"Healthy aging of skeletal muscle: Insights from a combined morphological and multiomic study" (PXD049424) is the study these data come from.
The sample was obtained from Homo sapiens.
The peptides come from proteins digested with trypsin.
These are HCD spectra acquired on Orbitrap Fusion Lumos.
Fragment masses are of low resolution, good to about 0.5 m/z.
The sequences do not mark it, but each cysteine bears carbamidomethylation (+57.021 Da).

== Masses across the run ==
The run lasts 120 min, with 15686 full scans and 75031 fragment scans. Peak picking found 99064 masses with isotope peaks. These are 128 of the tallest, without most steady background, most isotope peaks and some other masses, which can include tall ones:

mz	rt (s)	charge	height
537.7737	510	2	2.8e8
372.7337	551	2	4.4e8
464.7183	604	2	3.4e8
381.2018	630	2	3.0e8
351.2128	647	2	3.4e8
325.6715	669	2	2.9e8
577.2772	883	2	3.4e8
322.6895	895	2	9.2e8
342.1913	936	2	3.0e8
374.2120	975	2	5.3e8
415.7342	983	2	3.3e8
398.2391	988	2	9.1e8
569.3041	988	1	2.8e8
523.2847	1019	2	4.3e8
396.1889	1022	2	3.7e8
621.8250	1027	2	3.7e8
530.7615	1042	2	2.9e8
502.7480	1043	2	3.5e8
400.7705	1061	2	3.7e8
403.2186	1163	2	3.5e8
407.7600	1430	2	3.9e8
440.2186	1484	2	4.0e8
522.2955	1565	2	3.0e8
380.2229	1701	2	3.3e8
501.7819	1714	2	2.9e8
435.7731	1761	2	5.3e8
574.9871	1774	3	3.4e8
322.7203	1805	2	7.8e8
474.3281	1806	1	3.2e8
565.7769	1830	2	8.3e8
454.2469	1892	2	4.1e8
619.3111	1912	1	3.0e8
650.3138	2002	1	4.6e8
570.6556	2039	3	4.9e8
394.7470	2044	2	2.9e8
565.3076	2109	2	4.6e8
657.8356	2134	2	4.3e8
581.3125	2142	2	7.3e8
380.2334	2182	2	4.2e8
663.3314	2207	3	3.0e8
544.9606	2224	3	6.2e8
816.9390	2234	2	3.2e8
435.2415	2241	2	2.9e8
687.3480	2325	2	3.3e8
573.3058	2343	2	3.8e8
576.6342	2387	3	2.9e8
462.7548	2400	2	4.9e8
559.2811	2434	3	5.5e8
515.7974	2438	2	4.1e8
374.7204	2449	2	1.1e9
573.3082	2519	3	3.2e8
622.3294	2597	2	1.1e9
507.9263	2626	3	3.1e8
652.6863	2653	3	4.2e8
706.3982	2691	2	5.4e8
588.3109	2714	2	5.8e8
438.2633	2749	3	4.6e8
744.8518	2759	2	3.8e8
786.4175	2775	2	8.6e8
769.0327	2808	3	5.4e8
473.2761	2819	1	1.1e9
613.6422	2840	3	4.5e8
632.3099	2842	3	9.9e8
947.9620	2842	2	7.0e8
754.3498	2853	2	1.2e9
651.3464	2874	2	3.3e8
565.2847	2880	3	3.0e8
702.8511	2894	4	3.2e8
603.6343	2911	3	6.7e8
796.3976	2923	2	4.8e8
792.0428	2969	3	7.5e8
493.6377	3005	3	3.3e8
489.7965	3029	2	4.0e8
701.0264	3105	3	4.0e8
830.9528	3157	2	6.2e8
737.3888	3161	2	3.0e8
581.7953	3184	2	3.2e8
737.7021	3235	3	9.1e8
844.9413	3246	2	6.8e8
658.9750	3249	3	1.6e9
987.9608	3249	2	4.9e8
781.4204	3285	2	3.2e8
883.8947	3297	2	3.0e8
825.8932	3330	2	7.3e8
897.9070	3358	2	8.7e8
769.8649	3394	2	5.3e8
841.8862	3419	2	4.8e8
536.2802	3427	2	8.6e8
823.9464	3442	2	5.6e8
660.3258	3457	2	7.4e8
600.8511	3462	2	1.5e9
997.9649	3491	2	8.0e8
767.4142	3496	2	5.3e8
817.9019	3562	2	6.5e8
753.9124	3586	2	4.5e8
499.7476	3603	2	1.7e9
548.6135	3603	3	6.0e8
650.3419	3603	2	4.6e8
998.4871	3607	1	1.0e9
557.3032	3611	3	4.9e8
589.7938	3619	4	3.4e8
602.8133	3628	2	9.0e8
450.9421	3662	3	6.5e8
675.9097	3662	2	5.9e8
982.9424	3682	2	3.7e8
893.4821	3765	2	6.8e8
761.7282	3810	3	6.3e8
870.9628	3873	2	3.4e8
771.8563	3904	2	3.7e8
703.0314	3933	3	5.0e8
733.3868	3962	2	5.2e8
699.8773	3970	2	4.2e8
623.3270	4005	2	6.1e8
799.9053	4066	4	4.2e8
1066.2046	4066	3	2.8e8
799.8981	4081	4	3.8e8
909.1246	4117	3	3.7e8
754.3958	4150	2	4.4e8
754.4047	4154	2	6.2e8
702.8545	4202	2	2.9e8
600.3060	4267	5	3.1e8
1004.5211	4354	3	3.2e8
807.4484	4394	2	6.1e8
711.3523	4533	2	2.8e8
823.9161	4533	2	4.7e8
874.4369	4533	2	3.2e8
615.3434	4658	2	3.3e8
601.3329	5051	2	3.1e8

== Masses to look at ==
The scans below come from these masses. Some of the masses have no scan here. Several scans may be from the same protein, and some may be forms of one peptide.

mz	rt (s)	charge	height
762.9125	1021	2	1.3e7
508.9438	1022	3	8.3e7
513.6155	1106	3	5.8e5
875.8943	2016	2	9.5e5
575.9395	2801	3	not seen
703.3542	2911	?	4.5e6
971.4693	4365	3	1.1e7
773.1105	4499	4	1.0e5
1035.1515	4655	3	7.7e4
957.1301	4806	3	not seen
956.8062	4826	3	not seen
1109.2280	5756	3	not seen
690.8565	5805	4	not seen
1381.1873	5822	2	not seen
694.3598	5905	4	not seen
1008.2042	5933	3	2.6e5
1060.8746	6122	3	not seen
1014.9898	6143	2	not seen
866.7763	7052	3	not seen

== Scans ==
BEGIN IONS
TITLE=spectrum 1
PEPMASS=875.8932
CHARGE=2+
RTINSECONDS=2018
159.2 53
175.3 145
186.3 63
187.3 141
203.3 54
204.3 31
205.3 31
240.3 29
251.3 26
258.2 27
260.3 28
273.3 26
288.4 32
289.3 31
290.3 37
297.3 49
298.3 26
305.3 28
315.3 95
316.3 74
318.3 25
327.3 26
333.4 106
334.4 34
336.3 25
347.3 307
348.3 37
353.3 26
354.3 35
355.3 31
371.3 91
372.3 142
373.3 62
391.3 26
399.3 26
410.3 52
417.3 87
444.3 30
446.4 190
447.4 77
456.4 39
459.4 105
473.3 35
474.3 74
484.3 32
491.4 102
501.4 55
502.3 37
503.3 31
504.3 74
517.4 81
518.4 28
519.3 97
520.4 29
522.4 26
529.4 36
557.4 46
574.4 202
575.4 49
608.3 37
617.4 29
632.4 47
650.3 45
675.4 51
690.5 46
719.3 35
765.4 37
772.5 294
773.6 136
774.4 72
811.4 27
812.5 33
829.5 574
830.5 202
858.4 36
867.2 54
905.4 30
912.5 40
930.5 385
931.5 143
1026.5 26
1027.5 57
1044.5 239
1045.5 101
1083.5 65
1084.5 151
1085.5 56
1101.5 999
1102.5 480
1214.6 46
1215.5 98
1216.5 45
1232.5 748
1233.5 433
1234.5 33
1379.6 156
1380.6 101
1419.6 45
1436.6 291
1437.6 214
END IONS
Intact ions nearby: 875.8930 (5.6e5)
Peak annotations: a2 at 159.2, y1 at 175.3, b2 at 187.3, y2 at 290.3, b3-H2O at 297.3, b3 at 315.3, y3 at 347.3, b4-H2O at 354.3, b4 at 372.3, y4 at 446.4, y4 isotope at 447.4, a5 at 491.4, b5-H2O at 501.4, y5 at 517.4, y5 isotope at 518.4, b5 at 519.3, b5 isotope at 520.4, y6-NH3 at 557.4, y6 at 574.4, y6 isotope at 575.4, b6-H2O at 632.4, b6 at 650.3, y7 at 675.4, y8 at 772.5, y8 isotope at 773.6, y9-H2O at 811.4, y9-NH3 at 812.5, y9 at 829.5, y9 isotope at 830.5, b9-NH3 at 905.4, y10-H2O at 912.5, y10 at 930.5, y10 isotope at 931.5, y11-H2O at 1026.5, y11-NH3 at 1027.5, y11 at 1044.5, y11 isotope at 1045.5, y12-H2O at 1083.5, y12-NH3 at 1084.5, y12-NH3 isotope at 1085.5, y12 at 1101.5, y12 isotope at 1102.5, y13-H2O at 1214.6, y13-NH3 at 1215.5, y13 at 1232.5, y13 isotope at 1233.5, y14 at 1379.6, y14 isotope at 1380.6, y15-NH3 at 1419.6, y15 at 1436.6, y15 isotope at 1437.6
Putative peptide: GEQGFMGNTGPTGAVGDR
Chance of being right: 0.99
Protein: Collagen alpha-2(IV) chain (COL4A2, P08572)

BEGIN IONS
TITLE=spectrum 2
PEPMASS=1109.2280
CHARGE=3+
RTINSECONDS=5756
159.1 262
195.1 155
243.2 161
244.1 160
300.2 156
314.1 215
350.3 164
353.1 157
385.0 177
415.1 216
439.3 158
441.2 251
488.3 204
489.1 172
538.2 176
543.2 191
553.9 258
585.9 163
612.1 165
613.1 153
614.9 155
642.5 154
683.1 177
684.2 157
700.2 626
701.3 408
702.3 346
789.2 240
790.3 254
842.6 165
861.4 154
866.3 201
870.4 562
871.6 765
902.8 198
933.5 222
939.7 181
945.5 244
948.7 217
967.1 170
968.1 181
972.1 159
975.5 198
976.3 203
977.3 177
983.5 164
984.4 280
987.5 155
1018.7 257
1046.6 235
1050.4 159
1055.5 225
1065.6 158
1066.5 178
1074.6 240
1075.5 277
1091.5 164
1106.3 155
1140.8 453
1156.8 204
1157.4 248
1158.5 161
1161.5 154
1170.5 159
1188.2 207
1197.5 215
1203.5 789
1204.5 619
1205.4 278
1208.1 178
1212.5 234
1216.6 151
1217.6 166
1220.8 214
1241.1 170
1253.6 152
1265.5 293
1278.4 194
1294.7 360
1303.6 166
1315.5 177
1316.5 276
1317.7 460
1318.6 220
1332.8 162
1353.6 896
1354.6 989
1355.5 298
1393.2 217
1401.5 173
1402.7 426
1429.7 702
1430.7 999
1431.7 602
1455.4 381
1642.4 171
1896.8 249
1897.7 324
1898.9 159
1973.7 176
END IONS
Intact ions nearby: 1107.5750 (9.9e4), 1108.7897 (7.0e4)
Peak annotations: imm W at 159.1, b3 at 415.1, b7++ at 488.3, y4 at 489.1, y6 at 700.2, b6 at 789.2, y15++ at 842.6, y8 at 870.4, b14++ at 871.6, y17++ at 948.7, b7 at 975.5, y9 at 983.5, b8 at 1074.6, b9 at 1203.5, b9 isotope at 1204.5, b10 at 1316.5, y23++ at 1332.8, y12 at 1353.6, b11 at 1429.7, y25++ at 1455.4
Putative peptide: REEFVQWVELLPDTQTPSWLGLPNNAER selected as M+1
Chance of being right: 0.60
Could also be: REEFVQWVELLPDTQTPSWLGLPN(+0.98)NAER (confidence 0.15); REEFVQ(+0.98)WVELLPDTQTPSWLGLPNNAER (confidence 0.05)
Protein: Cytoplasmic dynein 1 heavy chain 1 (DYNC1H1, Q14204), if the peptide is right

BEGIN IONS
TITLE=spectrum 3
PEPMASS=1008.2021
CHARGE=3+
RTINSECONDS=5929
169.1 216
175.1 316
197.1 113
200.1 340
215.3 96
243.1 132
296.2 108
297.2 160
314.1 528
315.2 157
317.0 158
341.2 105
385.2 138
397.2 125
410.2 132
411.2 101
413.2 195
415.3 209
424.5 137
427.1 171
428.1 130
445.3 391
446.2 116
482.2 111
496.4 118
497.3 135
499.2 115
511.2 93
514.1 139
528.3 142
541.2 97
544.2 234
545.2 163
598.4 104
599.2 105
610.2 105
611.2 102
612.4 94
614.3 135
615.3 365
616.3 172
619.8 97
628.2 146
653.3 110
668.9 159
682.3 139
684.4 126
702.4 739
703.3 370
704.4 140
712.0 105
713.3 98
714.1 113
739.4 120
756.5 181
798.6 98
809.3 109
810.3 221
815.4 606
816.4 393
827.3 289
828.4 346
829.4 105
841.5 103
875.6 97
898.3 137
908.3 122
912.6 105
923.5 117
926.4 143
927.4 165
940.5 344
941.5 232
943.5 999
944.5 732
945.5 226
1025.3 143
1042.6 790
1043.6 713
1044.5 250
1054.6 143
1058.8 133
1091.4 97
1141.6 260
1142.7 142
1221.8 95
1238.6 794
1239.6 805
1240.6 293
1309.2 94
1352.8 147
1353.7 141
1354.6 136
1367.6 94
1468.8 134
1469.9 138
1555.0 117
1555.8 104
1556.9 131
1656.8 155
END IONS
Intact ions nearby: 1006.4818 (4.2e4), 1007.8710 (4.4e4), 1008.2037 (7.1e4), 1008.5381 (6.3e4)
Peak annotations: y1 at 175.1, b2 at 200.1, b3 at 314.1, a4 at 385.2, b4 at 413.2, y4 at 445.3, y4 isotope at 446.2, y5 at 544.2, y6 at 615.3, y6 isotope at 616.3, y12++ at 619.8, y7-H2O or b13++ at 684.4, y7 at 702.4, y7 isotope at 703.3, b7 at 756.5, b8-NH3 at 810.3, y8 at 815.4, y8 isotope at 816.4, y16++ at 828.4, b9 at 940.5, y9 at 943.5, y9 isotope at 944.5, y10 at 1042.6, y11 at 1141.6, y11 isotope at 1142.7, y12 at 1238.6, y13 at 1352.8, b13 at 1367.6, b14 at 1468.8, b14 isotope at 1469.9
Putative peptide: AQNVTLEAILQN(+0.98)ATSDNPVVQLSAVQAAR
Chance of being right: 0.35
Could also be: AQNVTLEAILQ(+0.98)NATSDNPVVQLSAVQAAR (confidence 0.30); AQNVTLEAILQNATSDN(+0.98)PVVQLSAVQAAR (confidence 0.10)
Positional isomers that this scan does not fully resolve.
Protein: Importin subunit alpha-4 (KPNA3, O00505), if the peptide is right

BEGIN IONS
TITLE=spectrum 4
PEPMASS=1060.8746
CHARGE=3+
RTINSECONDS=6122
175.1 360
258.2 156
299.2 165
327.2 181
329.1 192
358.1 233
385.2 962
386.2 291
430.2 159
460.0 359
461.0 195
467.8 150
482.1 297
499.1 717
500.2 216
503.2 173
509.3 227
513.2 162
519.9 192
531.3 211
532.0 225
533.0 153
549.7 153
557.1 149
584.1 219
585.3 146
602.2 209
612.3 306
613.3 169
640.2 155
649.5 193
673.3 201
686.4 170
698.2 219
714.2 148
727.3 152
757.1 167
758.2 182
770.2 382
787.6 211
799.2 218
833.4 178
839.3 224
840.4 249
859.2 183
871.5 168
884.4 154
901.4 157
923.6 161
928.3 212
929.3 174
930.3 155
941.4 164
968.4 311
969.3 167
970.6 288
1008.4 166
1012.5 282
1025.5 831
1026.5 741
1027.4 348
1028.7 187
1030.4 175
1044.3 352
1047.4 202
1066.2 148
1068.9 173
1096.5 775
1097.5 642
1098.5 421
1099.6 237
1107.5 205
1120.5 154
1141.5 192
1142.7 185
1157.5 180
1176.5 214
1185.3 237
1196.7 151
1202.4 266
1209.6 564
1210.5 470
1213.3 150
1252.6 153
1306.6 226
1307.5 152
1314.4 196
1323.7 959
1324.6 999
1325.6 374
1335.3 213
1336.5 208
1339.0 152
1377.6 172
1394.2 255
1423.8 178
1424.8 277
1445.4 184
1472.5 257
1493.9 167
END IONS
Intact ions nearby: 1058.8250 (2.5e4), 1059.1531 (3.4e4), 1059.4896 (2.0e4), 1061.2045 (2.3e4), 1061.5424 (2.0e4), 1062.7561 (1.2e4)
Peak annotations: y1 at 175.1, y3 at 385.2, y3 isotope at 386.2, y4-NH3 at 482.1, y4 at 499.1, y4 isotope at 500.2, y9++ at 513.2, y5 at 612.3, b6 at 758.2, y7 at 839.3, y16++ at 840.4, y8 at 968.4, y8 isotope at 969.3, y9-NH3 at 1008.4, y19++ at 1012.5, y9 at 1025.5, b10 at 1044.3, y20++ at 1068.9, y10 at 1096.5, y22++ at 1141.5, b11 at 1157.5, y23++ at 1176.5, y11 at 1209.6, y11 isotope at 1210.5, y12 at 1323.7, y14 at 1493.9
Putative peptide: ITWDELAASGLPSCDAAVNLAGENILNPLR
Chance of being right: 0.99
Protein: Epimerase family protein SDR39U1 (SDR39U1, Q9NRG7)

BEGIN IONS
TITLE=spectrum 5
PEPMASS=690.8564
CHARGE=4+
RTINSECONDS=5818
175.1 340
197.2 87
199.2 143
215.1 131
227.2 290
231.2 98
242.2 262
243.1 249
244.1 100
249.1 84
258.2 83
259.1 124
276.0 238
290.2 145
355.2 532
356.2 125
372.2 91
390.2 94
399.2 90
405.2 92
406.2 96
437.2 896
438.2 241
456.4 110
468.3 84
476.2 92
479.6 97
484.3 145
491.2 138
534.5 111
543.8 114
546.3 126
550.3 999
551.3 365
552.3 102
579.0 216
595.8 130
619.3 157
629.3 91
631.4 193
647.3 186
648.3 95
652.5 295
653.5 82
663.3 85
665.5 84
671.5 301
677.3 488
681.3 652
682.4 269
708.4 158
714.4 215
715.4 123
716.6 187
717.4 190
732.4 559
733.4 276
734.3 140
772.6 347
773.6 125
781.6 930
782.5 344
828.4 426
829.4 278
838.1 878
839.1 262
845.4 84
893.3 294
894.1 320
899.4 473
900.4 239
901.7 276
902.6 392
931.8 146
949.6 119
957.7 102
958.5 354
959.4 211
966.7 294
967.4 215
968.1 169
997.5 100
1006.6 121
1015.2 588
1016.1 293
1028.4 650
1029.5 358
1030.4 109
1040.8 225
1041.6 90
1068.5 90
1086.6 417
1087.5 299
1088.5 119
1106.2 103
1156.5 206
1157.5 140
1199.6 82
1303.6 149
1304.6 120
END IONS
Peak annotations: y1 at 175.1, b2 at 242.2, y2 at 290.2, b3 at 355.2, b3 isotope at 356.2, y3 at 437.2, y3 isotope at 438.2, b4 at 484.3, b9++ at 543.8, y4 at 550.3, y4 isotope at 551.3, b5 at 631.4, y10++ at 652.5, y5-H2O at 663.3, y16+++ at 677.3, y5 at 681.3, y5 isotope at 682.4, b6-H2O at 714.4, b6 at 732.4, b6 isotope at 733.4, y12++ at 781.6, y6 at 828.4, y13++ at 838.1, y7 at 899.4, y7 isotope at 900.4, b8 at 958.5, b8 isotope at 959.4, b16++ at 967.4, y16++ at 1015.2, y8 at 1028.4, y8 isotope at 1029.5, b17++ at 1040.8, b9 at 1086.6, b9 isotope at 1087.5, b18++ at 1106.2, y9 at 1156.5, y9 isotope at 1157.5, b10 at 1199.6, y10 at 1303.6, y10 isotope at 1304.6
Putative peptide: IKIEFTPEQIEEFKEAFMLFDR
Chance of being right: 0.99
Protein: Myosin light chain 3 (MYL3, P08590)

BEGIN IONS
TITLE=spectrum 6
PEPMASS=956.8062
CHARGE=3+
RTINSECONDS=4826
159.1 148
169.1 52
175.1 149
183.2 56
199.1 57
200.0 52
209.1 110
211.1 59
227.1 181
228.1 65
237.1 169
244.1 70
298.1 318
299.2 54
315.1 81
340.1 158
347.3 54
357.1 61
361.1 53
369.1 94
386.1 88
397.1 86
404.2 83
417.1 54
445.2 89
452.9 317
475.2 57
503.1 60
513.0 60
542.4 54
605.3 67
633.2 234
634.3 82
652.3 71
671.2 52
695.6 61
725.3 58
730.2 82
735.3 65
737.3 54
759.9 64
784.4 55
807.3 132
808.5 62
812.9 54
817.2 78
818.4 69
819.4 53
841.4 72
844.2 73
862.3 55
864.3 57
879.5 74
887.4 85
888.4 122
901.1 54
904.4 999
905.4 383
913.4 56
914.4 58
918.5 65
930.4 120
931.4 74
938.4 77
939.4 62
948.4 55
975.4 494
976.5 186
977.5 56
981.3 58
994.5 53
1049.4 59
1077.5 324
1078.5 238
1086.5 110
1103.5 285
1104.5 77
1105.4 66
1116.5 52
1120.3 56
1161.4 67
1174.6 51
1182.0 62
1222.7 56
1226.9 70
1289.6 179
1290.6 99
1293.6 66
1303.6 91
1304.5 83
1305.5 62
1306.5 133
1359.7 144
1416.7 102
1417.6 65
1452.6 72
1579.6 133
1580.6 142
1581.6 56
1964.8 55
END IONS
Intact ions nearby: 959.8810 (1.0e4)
Peak annotations: imm W at 159.1, y1 at 175.1, a2 at 209.1, b2 at 237.1, y7++ at 404.2, b4-H2O at 445.2, y8++ at 452.9, b6 at 633.2, b6 isotope at 634.3, b12++ at 652.3, b7 at 730.2, y7 at 807.3, y7 isotope at 808.5, b8-H2O at 841.4, y8-NH3 or y15-H2O++ at 887.4, y8 at 904.4, y8 isotope at 905.4, b9 at 930.4, b9 isotope at 931.4, b16-H2O++ at 938.4, y9 at 975.4, y9 isotope at 976.5, b10 at 1077.5, b10 isotope at 1078.5, y10-NH3 at 1086.5, y10 at 1103.5, y10 isotope at 1104.5, b11 at 1174.6, y11 at 1289.6, y11 isotope at 1290.6, b12 at 1303.6, b12 isotope at 1304.5, b13 at 1416.7, b13 isotope at 1417.6, y12 at 1452.6, b14 at 1579.6, b14 isotope at 1580.6, b17 at 1964.8
Putative peptide: HVPEAVPEAFPELYWQAPPSYLGDR
Chance of being right: 0.99
Protein: Laminin subunit alpha-5 (LAMA5, O15230)

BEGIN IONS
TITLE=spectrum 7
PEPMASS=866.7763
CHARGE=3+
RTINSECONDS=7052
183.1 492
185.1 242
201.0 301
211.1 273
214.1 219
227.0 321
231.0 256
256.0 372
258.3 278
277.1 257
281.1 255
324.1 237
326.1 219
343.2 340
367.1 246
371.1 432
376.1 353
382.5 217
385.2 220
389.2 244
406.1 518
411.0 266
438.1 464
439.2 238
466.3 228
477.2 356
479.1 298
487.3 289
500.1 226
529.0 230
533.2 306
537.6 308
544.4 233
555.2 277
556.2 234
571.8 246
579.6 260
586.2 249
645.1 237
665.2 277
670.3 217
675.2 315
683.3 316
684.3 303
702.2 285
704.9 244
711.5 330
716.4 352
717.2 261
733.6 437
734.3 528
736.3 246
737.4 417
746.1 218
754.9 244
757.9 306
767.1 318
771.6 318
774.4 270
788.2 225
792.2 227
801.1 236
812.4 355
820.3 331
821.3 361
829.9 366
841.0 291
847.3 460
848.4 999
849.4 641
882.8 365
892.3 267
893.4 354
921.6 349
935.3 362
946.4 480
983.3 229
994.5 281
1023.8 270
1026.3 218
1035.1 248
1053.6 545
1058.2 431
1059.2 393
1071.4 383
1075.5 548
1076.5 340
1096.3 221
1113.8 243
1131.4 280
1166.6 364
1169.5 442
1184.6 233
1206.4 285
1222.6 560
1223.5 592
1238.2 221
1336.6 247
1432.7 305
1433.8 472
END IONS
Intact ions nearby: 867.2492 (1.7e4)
Peak annotations: none made
Putative peptide: unassigned

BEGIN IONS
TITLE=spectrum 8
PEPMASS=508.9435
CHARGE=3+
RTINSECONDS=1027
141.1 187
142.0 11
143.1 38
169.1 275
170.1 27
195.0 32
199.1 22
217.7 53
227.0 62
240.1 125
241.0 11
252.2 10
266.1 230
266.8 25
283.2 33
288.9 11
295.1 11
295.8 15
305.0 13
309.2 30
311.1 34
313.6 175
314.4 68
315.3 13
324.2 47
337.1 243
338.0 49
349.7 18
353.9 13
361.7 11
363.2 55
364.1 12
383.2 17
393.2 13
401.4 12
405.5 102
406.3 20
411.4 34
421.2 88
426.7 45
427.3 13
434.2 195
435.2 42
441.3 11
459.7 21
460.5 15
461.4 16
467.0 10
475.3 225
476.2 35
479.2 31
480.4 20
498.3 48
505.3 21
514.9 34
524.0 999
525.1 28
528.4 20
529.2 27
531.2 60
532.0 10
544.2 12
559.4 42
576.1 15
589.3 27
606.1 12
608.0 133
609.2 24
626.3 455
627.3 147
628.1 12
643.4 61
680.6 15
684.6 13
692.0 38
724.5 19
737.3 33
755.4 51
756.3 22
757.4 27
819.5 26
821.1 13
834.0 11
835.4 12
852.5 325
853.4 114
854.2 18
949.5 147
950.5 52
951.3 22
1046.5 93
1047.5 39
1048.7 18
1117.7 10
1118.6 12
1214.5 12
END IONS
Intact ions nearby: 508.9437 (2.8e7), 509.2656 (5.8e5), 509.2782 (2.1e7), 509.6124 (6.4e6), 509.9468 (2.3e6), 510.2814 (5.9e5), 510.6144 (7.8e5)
Peak annotations: b2 at 143.1, b3 at 240.1, a4 at 283.2, b4 at 311.1, y5++ at 313.6, b8++ at 337.1, y11+++ at 405.5, y7++ at 426.7, y8++ at 475.3, b6 at 479.2, y9++ at 524.0, y4 at 529.2, y10++ at 559.4, y11++ at 608.0, y5 at 626.3, y5 isotope at 627.3, y12++ at 643.4, y13++ at 692.0, y6-H2O at 737.3, y6 at 755.4, y6 isotope at 756.3, y7 at 852.5, y7 isotope at 853.4, y8 at 949.5, y8 isotope at 950.5, y9 at 1046.5, y9 isotope at 1047.5
Putative peptide: AAPAPAPPPEPERPK
Chance of being right: 0.99
Protein: Myosin light chain 3 (MYL3, P08590)

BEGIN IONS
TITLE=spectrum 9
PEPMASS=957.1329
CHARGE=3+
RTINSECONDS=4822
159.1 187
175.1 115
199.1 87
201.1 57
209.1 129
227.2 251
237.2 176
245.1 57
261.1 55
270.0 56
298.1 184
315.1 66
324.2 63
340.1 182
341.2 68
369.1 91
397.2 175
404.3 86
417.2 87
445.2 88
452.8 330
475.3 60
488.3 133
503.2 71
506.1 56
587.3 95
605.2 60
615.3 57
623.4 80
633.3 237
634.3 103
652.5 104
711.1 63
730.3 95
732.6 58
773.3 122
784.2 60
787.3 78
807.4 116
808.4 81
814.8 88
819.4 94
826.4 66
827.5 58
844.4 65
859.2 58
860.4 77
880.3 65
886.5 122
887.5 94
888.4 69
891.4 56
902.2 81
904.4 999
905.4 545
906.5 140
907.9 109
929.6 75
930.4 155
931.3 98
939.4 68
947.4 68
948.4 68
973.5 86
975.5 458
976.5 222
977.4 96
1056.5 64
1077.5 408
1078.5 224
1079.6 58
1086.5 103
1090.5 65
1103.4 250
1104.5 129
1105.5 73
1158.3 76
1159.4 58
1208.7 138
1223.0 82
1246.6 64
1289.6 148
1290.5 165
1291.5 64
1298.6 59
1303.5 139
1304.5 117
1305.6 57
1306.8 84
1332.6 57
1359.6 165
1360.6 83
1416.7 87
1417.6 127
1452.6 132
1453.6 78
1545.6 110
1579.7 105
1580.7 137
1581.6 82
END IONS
Peak annotations: imm W at 159.1, y1 at 175.1, a2 at 209.1, b2 at 237.2, y7++ at 404.3, b4-H2O at 445.2, y8++ at 452.8, y9++ at 488.3, b6-H2O at 615.3, y5 at 623.4, b6 at 633.3, b6 isotope at 634.3, b12++ at 652.5, b7 at 730.3, y7 at 807.4, b8 at 859.2, y8 at 904.4, y8 isotope at 905.4, b9 at 930.4, b9 isotope at 931.3, b16++ at 947.4, y9 at 975.5, y9 isotope at 976.5, b10 at 1077.5, b10 isotope at 1078.5, y10-NH3 at 1086.5, y10 at 1103.4, y10 isotope at 1104.5, y11 at 1289.6, b23++ at 1290.5, b12 at 1303.5, b12 isotope at 1304.5, b13 at 1416.7, y12 at 1452.6, y12 isotope at 1453.6, b14 at 1579.7
Putative peptide: HVPEAVPEAFPELYWQAPPSYLGDR selected as M+1
Chance of being right: 0.45
Could also be: HVPEAVPEAFPELYWQ(+0.98)APPSYLGDR (confidence 0.40)
A deamidated peptide is hard to tell from a heavier isotope of the unmodified one.
Protein: Laminin subunit alpha-5 (LAMA5, O15230), if the peptide is right

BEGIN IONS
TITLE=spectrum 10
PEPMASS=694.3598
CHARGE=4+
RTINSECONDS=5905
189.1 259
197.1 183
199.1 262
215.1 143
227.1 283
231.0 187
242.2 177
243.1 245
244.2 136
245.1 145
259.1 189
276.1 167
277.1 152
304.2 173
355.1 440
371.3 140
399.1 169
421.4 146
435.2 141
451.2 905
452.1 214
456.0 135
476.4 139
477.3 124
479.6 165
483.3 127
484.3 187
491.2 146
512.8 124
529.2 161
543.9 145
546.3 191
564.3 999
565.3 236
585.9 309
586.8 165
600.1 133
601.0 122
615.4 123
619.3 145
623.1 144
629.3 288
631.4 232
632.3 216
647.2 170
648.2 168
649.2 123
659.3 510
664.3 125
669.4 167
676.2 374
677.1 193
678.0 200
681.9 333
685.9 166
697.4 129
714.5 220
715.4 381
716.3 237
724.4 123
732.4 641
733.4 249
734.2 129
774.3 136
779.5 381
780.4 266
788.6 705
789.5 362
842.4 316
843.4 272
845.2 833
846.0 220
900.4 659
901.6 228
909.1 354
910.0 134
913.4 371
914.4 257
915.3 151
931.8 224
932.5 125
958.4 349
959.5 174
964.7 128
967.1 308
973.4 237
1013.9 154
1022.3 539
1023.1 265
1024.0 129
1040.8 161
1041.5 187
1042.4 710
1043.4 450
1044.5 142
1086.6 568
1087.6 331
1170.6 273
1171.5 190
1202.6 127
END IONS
Against scan 5, this peptide measures about 14.01 Da heavier. Shared peaks include that scan's b4, b5, b6, b8, b9, b9++, b16++ and b17++. Moved by the same mass: scan 5's y1 to 189.1, y2 to 304.2, y3 to 451.2, y4 to 564.3, y6 to 842.4.
Peak annotations: y1 at 189.1, b2 at 242.2, y2 at 304.2, b3 at 355.1, y3 at 451.2, y3 isotope at 452.1, b4 at 484.3, b9++ at 543.9, y4-H2O at 546.3, y4 at 564.3, y4 isotope at 565.3, y9++ at 585.9, b5 at 631.4, y10++ at 659.3, y16+++ at 681.9, b6 at 732.4, b6 isotope at 733.4, y12++ at 788.6, y6 at 842.4, y13++ or y20+++ at 845.2, y14++ at 909.1, y7 at 913.4, y7 isotope at 914.4, b8 at 958.4, b8 isotope at 959.5, b16++ at 967.1, y15++ at 973.4, y16++ at 1022.3, b17++ at 1040.8, y8 at 1042.4, y8 isotope at 1043.4, b9 at 1086.6, b9 isotope at 1087.6, y9 at 1170.6, y9 isotope at 1171.5
Putative peptide: IKIEFTPEQIEEFKEAFMLFDR(+14.02)
Chance of being right: 0.70
Could also be: IKIEFTPEQIEEFKEAFMLFD(+14.02)R (confidence 0.20)
Positional isomers that this scan does not fully resolve.
Protein: Myosin light chain 3 (MYL3, P08590)

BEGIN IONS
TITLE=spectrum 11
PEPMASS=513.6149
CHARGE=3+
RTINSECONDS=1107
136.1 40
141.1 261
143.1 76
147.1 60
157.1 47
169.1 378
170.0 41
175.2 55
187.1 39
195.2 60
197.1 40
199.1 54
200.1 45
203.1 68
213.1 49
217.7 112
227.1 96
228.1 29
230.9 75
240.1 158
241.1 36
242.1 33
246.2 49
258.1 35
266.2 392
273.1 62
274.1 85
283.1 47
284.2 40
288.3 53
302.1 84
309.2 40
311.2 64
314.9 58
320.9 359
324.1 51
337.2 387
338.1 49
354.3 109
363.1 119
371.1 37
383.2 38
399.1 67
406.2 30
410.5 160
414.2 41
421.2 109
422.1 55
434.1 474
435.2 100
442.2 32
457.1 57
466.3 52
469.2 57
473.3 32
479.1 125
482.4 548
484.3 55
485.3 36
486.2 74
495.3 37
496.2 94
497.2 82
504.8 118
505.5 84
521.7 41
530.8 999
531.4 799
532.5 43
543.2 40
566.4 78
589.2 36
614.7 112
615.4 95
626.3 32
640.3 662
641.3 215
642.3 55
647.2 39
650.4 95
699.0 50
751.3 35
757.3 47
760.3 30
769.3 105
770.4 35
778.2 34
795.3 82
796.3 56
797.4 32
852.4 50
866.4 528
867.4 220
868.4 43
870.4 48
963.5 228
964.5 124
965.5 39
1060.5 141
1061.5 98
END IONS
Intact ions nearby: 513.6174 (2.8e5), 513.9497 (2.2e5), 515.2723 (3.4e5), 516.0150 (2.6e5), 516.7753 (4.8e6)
Peak annotations: none made
Putative peptide: unidentified

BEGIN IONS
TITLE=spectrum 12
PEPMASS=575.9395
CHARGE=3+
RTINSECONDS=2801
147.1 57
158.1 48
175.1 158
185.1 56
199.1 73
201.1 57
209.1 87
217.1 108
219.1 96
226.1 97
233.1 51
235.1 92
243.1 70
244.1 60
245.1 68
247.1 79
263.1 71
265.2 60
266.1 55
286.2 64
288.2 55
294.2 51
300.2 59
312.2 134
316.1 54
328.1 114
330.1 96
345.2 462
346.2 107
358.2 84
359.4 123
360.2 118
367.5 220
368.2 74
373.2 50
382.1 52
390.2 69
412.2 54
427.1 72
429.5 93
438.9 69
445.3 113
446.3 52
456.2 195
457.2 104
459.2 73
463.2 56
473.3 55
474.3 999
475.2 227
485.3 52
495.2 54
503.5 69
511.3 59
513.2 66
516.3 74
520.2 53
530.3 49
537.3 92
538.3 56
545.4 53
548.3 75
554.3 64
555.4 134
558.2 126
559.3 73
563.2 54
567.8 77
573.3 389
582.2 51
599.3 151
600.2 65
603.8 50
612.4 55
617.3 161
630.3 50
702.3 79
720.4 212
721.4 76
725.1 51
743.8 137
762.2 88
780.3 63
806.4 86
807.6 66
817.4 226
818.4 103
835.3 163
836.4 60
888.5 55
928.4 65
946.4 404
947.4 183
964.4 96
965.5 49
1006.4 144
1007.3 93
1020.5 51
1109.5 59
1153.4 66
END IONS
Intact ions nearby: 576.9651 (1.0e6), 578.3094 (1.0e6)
Peak annotations: y1-NH3 at 158.1, y1 at 175.1, b2-NH3 at 226.1, b2 at 243.1, y2 at 288.2, y3-NH3 at 328.1, a3 at 330.1, y3 at 345.2, b3 at 358.2, y4-H2O at 456.2, b4 at 459.2, y4 at 474.3, y4 isotope at 475.2, b5 at 516.3, y9++ at 555.4, y5 at 573.3, b6-H2O at 599.3, b6 at 617.3, y6-H2O at 702.3, y6 at 720.4, y6 isotope at 721.4, b7 at 780.3, y14++ at 806.4, y7-H2O at 817.4, y7-H2O isotope at 818.4, y7 at 835.3, y7 isotope at 836.4, y8 at 946.4, y8 isotope at 947.4, b9 at 1006.4, b9 isotope at 1007.3, y9 at 1109.5, b10 at 1153.4
Putative peptide: NKDTGTYE(-18.01)DFVEGLR
Chance of being right: 0.65
Could also be: NKDTGTYED(-18.01)FVEGLR (confidence 0.20)
Positional isomers that this scan does not fully resolve.
Protein: Myosin light chain 3 (MYL3, P08590)

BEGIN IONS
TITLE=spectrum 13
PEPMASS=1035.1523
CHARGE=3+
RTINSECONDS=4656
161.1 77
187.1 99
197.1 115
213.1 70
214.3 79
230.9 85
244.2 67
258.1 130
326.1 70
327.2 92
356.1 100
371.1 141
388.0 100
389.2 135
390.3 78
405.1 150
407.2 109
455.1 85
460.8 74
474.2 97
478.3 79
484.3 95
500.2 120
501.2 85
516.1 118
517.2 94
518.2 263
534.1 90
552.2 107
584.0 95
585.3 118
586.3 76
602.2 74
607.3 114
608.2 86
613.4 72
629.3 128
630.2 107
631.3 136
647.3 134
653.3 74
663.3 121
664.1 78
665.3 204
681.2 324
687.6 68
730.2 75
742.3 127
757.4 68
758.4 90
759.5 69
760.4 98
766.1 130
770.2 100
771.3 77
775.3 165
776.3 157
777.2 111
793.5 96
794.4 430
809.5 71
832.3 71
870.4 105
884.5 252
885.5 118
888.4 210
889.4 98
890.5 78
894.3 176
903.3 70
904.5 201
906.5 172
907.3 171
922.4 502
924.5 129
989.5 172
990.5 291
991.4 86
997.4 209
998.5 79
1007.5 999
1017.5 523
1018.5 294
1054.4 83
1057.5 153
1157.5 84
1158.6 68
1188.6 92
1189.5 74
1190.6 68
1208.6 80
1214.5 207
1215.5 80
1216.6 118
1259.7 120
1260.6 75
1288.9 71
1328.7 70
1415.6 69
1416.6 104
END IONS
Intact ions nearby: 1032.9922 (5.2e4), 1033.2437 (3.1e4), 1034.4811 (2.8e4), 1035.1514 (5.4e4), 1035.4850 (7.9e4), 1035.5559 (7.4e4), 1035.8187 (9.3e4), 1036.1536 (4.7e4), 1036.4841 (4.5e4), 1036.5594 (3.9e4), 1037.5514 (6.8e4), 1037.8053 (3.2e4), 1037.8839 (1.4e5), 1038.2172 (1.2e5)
Peak annotations: none made
Putative peptide: no reliable match

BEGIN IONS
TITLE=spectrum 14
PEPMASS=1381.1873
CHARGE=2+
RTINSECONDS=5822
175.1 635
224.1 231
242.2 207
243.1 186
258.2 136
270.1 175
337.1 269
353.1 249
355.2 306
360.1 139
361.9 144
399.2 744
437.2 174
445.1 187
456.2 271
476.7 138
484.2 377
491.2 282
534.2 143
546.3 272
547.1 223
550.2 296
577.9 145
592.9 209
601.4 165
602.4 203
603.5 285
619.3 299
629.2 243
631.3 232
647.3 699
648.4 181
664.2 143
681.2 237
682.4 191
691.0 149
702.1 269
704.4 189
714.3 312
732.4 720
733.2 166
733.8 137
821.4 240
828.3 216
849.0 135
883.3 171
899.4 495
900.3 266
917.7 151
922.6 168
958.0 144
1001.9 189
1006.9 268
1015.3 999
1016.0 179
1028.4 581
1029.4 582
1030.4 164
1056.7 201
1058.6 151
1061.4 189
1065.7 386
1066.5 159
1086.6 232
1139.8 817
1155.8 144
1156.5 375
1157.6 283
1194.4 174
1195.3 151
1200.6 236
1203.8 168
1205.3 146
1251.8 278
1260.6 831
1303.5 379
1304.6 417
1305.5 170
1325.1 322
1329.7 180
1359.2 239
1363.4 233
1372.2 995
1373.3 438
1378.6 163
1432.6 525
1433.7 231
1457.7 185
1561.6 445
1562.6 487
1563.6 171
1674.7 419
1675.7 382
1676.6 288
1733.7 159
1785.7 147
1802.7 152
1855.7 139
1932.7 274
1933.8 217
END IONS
Against scan 5, the neutral mass is about 0.96 Da heavier. Recurring here: that scan's y4, y5, y6, y7, y8, y9, y10 and y16++.
Peak annotations: y1 at 175.1, b2-H2O at 224.1, b2 at 242.2, b3 at 355.2, y3 at 437.2, a4 at 456.2, b4 at 484.2, y4 at 550.2, b5 at 631.3, y5-NH3 at 664.2, y5 at 681.2, a6 at 704.4, b6-H2O at 714.3, b6 at 732.4, y6 at 828.3, y7 at 899.4, y7 isotope at 900.3, y16++ at 1015.3, y8 at 1028.4, y18++ at 1139.8, y9 at 1156.5, y9 isotope at 1157.6, b10 at 1200.6, y20++ at 1260.6, y10 at 1303.5, y21++ at 1325.1, b11 at 1329.7, prec-H2O++ at 1372.2, y11 at 1432.6, y11 isotope at 1433.7, y12 at 1561.6, y12 isotope at 1562.6, y13 at 1674.7, y13 isotope at 1675.7, b14 at 1733.7, y15 at 1932.7, y15 isotope at 1933.8
Putative peptide: IKIEFTPEQ(+0.98)IEEFKEAFMLFDR
Chance of being right: 0.55
Could also be: IKIEFTPEQIEEFKEAFMLFDR selected as M+1 (confidence 0.10)
A deamidated peptide is hard to tell from a heavier isotope of the unmodified one.
Protein: Myosin light chain 3 (MYL3, P08590), if the peptide is right

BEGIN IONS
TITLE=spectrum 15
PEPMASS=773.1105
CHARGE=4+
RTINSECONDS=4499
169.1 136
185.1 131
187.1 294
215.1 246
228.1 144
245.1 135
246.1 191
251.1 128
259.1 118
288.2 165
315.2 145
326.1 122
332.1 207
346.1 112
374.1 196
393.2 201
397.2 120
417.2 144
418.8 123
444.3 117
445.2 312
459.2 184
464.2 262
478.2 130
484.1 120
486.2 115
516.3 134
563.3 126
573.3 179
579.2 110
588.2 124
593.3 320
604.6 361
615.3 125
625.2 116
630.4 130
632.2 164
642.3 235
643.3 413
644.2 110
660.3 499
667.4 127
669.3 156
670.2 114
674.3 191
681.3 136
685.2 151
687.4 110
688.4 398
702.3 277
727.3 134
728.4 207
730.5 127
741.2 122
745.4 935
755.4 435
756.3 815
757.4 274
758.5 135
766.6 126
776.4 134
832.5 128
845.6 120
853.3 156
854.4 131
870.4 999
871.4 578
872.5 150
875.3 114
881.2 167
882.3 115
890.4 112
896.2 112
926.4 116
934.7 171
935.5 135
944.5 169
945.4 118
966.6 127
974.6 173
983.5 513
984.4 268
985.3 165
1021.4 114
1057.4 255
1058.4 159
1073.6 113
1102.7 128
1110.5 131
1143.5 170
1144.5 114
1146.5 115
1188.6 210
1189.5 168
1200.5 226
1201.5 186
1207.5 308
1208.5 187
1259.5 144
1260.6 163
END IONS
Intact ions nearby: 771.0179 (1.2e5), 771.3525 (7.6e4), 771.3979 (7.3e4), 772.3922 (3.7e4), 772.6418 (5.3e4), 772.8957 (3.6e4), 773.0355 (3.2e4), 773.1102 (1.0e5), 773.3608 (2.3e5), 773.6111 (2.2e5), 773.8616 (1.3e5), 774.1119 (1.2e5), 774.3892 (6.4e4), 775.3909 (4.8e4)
Peak annotations: a2 at 187.1, b2 at 215.1, y2-H2O at 228.1, y2 at 246.1, y3 at 393.2, b4 at 459.2, y4 at 464.2, b5 at 588.2, y5 at 593.3, b11++ at 630.4, b6-H2O at 669.3, b6 at 687.4, y6 at 756.3, y6 isotope at 757.4, y7-NH3 at 853.3, y7 at 870.4, y7 isotope at 871.4, b8-H2O at 926.4, b8 at 944.5, y8 at 983.5, y8 isotope at 984.4, b9 at 1057.4, b9 isotope at 1058.4, y19++ at 1073.6, b20++ at 1110.5, y9 at 1143.5, y9 isotope at 1144.5, b10 at 1188.6, b10 isotope at 1189.5, y10 at 1200.5, y10 isotope at 1201.5, b11 at 1259.5
Putative peptide: LTEDEVEKLMAGQEDSNGCINYEAFVK
Chance of being right: 0.99
Protein: Myosin light chain 3 (MYL3, P08590)

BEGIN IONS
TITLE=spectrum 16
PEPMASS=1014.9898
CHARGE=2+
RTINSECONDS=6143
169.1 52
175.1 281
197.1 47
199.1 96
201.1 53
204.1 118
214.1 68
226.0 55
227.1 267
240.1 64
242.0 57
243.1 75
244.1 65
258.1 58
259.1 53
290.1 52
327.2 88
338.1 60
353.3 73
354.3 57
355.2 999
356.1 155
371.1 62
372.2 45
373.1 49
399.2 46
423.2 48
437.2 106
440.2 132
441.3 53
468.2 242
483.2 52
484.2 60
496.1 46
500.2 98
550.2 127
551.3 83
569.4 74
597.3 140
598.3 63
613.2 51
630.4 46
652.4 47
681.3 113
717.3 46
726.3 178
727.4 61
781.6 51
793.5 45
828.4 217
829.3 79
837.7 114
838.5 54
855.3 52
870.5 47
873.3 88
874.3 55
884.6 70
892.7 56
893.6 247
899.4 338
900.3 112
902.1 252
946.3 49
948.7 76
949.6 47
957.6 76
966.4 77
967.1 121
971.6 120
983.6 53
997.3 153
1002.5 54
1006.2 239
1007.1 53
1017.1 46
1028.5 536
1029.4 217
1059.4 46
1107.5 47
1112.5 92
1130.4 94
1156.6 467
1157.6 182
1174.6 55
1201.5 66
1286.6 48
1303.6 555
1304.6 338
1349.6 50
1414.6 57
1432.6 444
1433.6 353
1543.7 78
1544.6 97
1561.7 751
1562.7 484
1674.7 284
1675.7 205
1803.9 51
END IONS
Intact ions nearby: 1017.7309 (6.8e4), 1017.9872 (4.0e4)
Relative to scan 5, the neutral mass is about 731.43 Da lighter. The peaks in common include that scan's y4, y5, y6, y7, y8, y9, y10 and y10++. Shifted by that mass: scan 5's b8 to 227.1 (b2 here), b9 to 355.2 (b3 here), b10 to 468.2 (b4 here).
Peak annotations: y1 at 175.1, a2 at 199.1, b2 at 227.1, y2 at 290.1, a3 at 327.2, b3-NH3 at 338.1, b3 at 355.2, b3 isotope at 356.1, y3 at 437.2, a4 at 440.2, b4 at 468.2, y4 at 550.2, a5 at 569.4, b5 at 597.3, b5 isotope at 598.3, y10++ at 652.4, y5 at 681.3, b6 at 726.3, b6 isotope at 727.4, y6 at 828.4, y6 isotope at 829.3, b7-H2O at 855.3, b7 at 873.3, b7 isotope at 874.3, y7 at 899.4, y7 isotope at 900.3, y14++ at 902.1, y15++ at 966.4, b8-H2O at 983.6, prec-H2O++ at 1006.2, y8 at 1028.5, y8 isotope at 1029.4, b9-H2O at 1112.5, b9 at 1130.4, y9 at 1156.6, y9 isotope at 1157.6, b10 at 1201.5, y10-NH3 at 1286.6, y10 at 1303.6, y10 isotope at 1304.6, y11-H2O at 1414.6, y11 at 1432.6, y11 isotope at 1433.6, y12-H2O at 1543.7, y12-NH3 at 1544.6, y12 at 1561.7, y12 isotope at 1562.7, y13 at 1674.7, y13 isotope at 1675.7
Putative peptide: PEQIEEFKEAFMLFDR
Chance of being right: 0.99
Protein: Myosin light chain 3 (MYL3, P08590)

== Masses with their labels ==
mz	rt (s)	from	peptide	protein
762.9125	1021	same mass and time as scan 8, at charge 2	AAPAPAPPPEPERPK	MYL3
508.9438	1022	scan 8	AAPAPAPPPEPERPK	MYL3
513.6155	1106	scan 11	no label	-
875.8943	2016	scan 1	GEQGFMGNTGPTGAVGDR	COL4A2
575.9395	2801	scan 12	NKDTGTYE(-18.01)DFVEGLR (site uncertain)	MYL3
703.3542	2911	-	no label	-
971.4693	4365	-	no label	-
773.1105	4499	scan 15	LTEDEVEKLMAGQEDSNGCINYEAFVK	MYL3
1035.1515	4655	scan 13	no label	-
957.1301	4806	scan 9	HVPEAVPEAFPELYWQAPPSYLGDR selected as M+1 (only a guess)	LAMA5, if the peptide is right
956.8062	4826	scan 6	HVPEAVPEAFPELYWQAPPSYLGDR	LAMA5
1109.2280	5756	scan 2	REEFVQWVELLPDTQTPSWLGLPNNAER selected as M+1 (uncertain)	DYNC1H1, if the peptide is right
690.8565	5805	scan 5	IKIEFTPEQIEEFKEAFMLFDR	MYL3
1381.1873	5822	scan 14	IKIEFTPEQ(+0.98)IEEFKEAFMLFDR (uncertain)	MYL3, if the peptide is right
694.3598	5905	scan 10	IKIEFTPEQIEEFKEAFMLFDR(+14.02) (site uncertain)	MYL3
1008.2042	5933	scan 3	AQNVTLEAILQN(+0.98)ATSDNPVVQLSAVQAAR (only a guess)	KPNA3, if the peptide is right
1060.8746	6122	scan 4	ITWDELAASGLPSCDAAVNLAGENILNPLR	SDR39U1
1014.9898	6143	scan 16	PEQIEEFKEAFMLFDR	MYL3
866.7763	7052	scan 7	no label	-

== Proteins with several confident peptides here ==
- Scans 5, 8, 10, 12, 15 and 16: 5 peptides of Myosin light chain 3 (MYL3, P08590). These scans cover residues 19-33, 42-63, 124-138 and 164-190 of its 195 residues. Scan 14 may belong here too.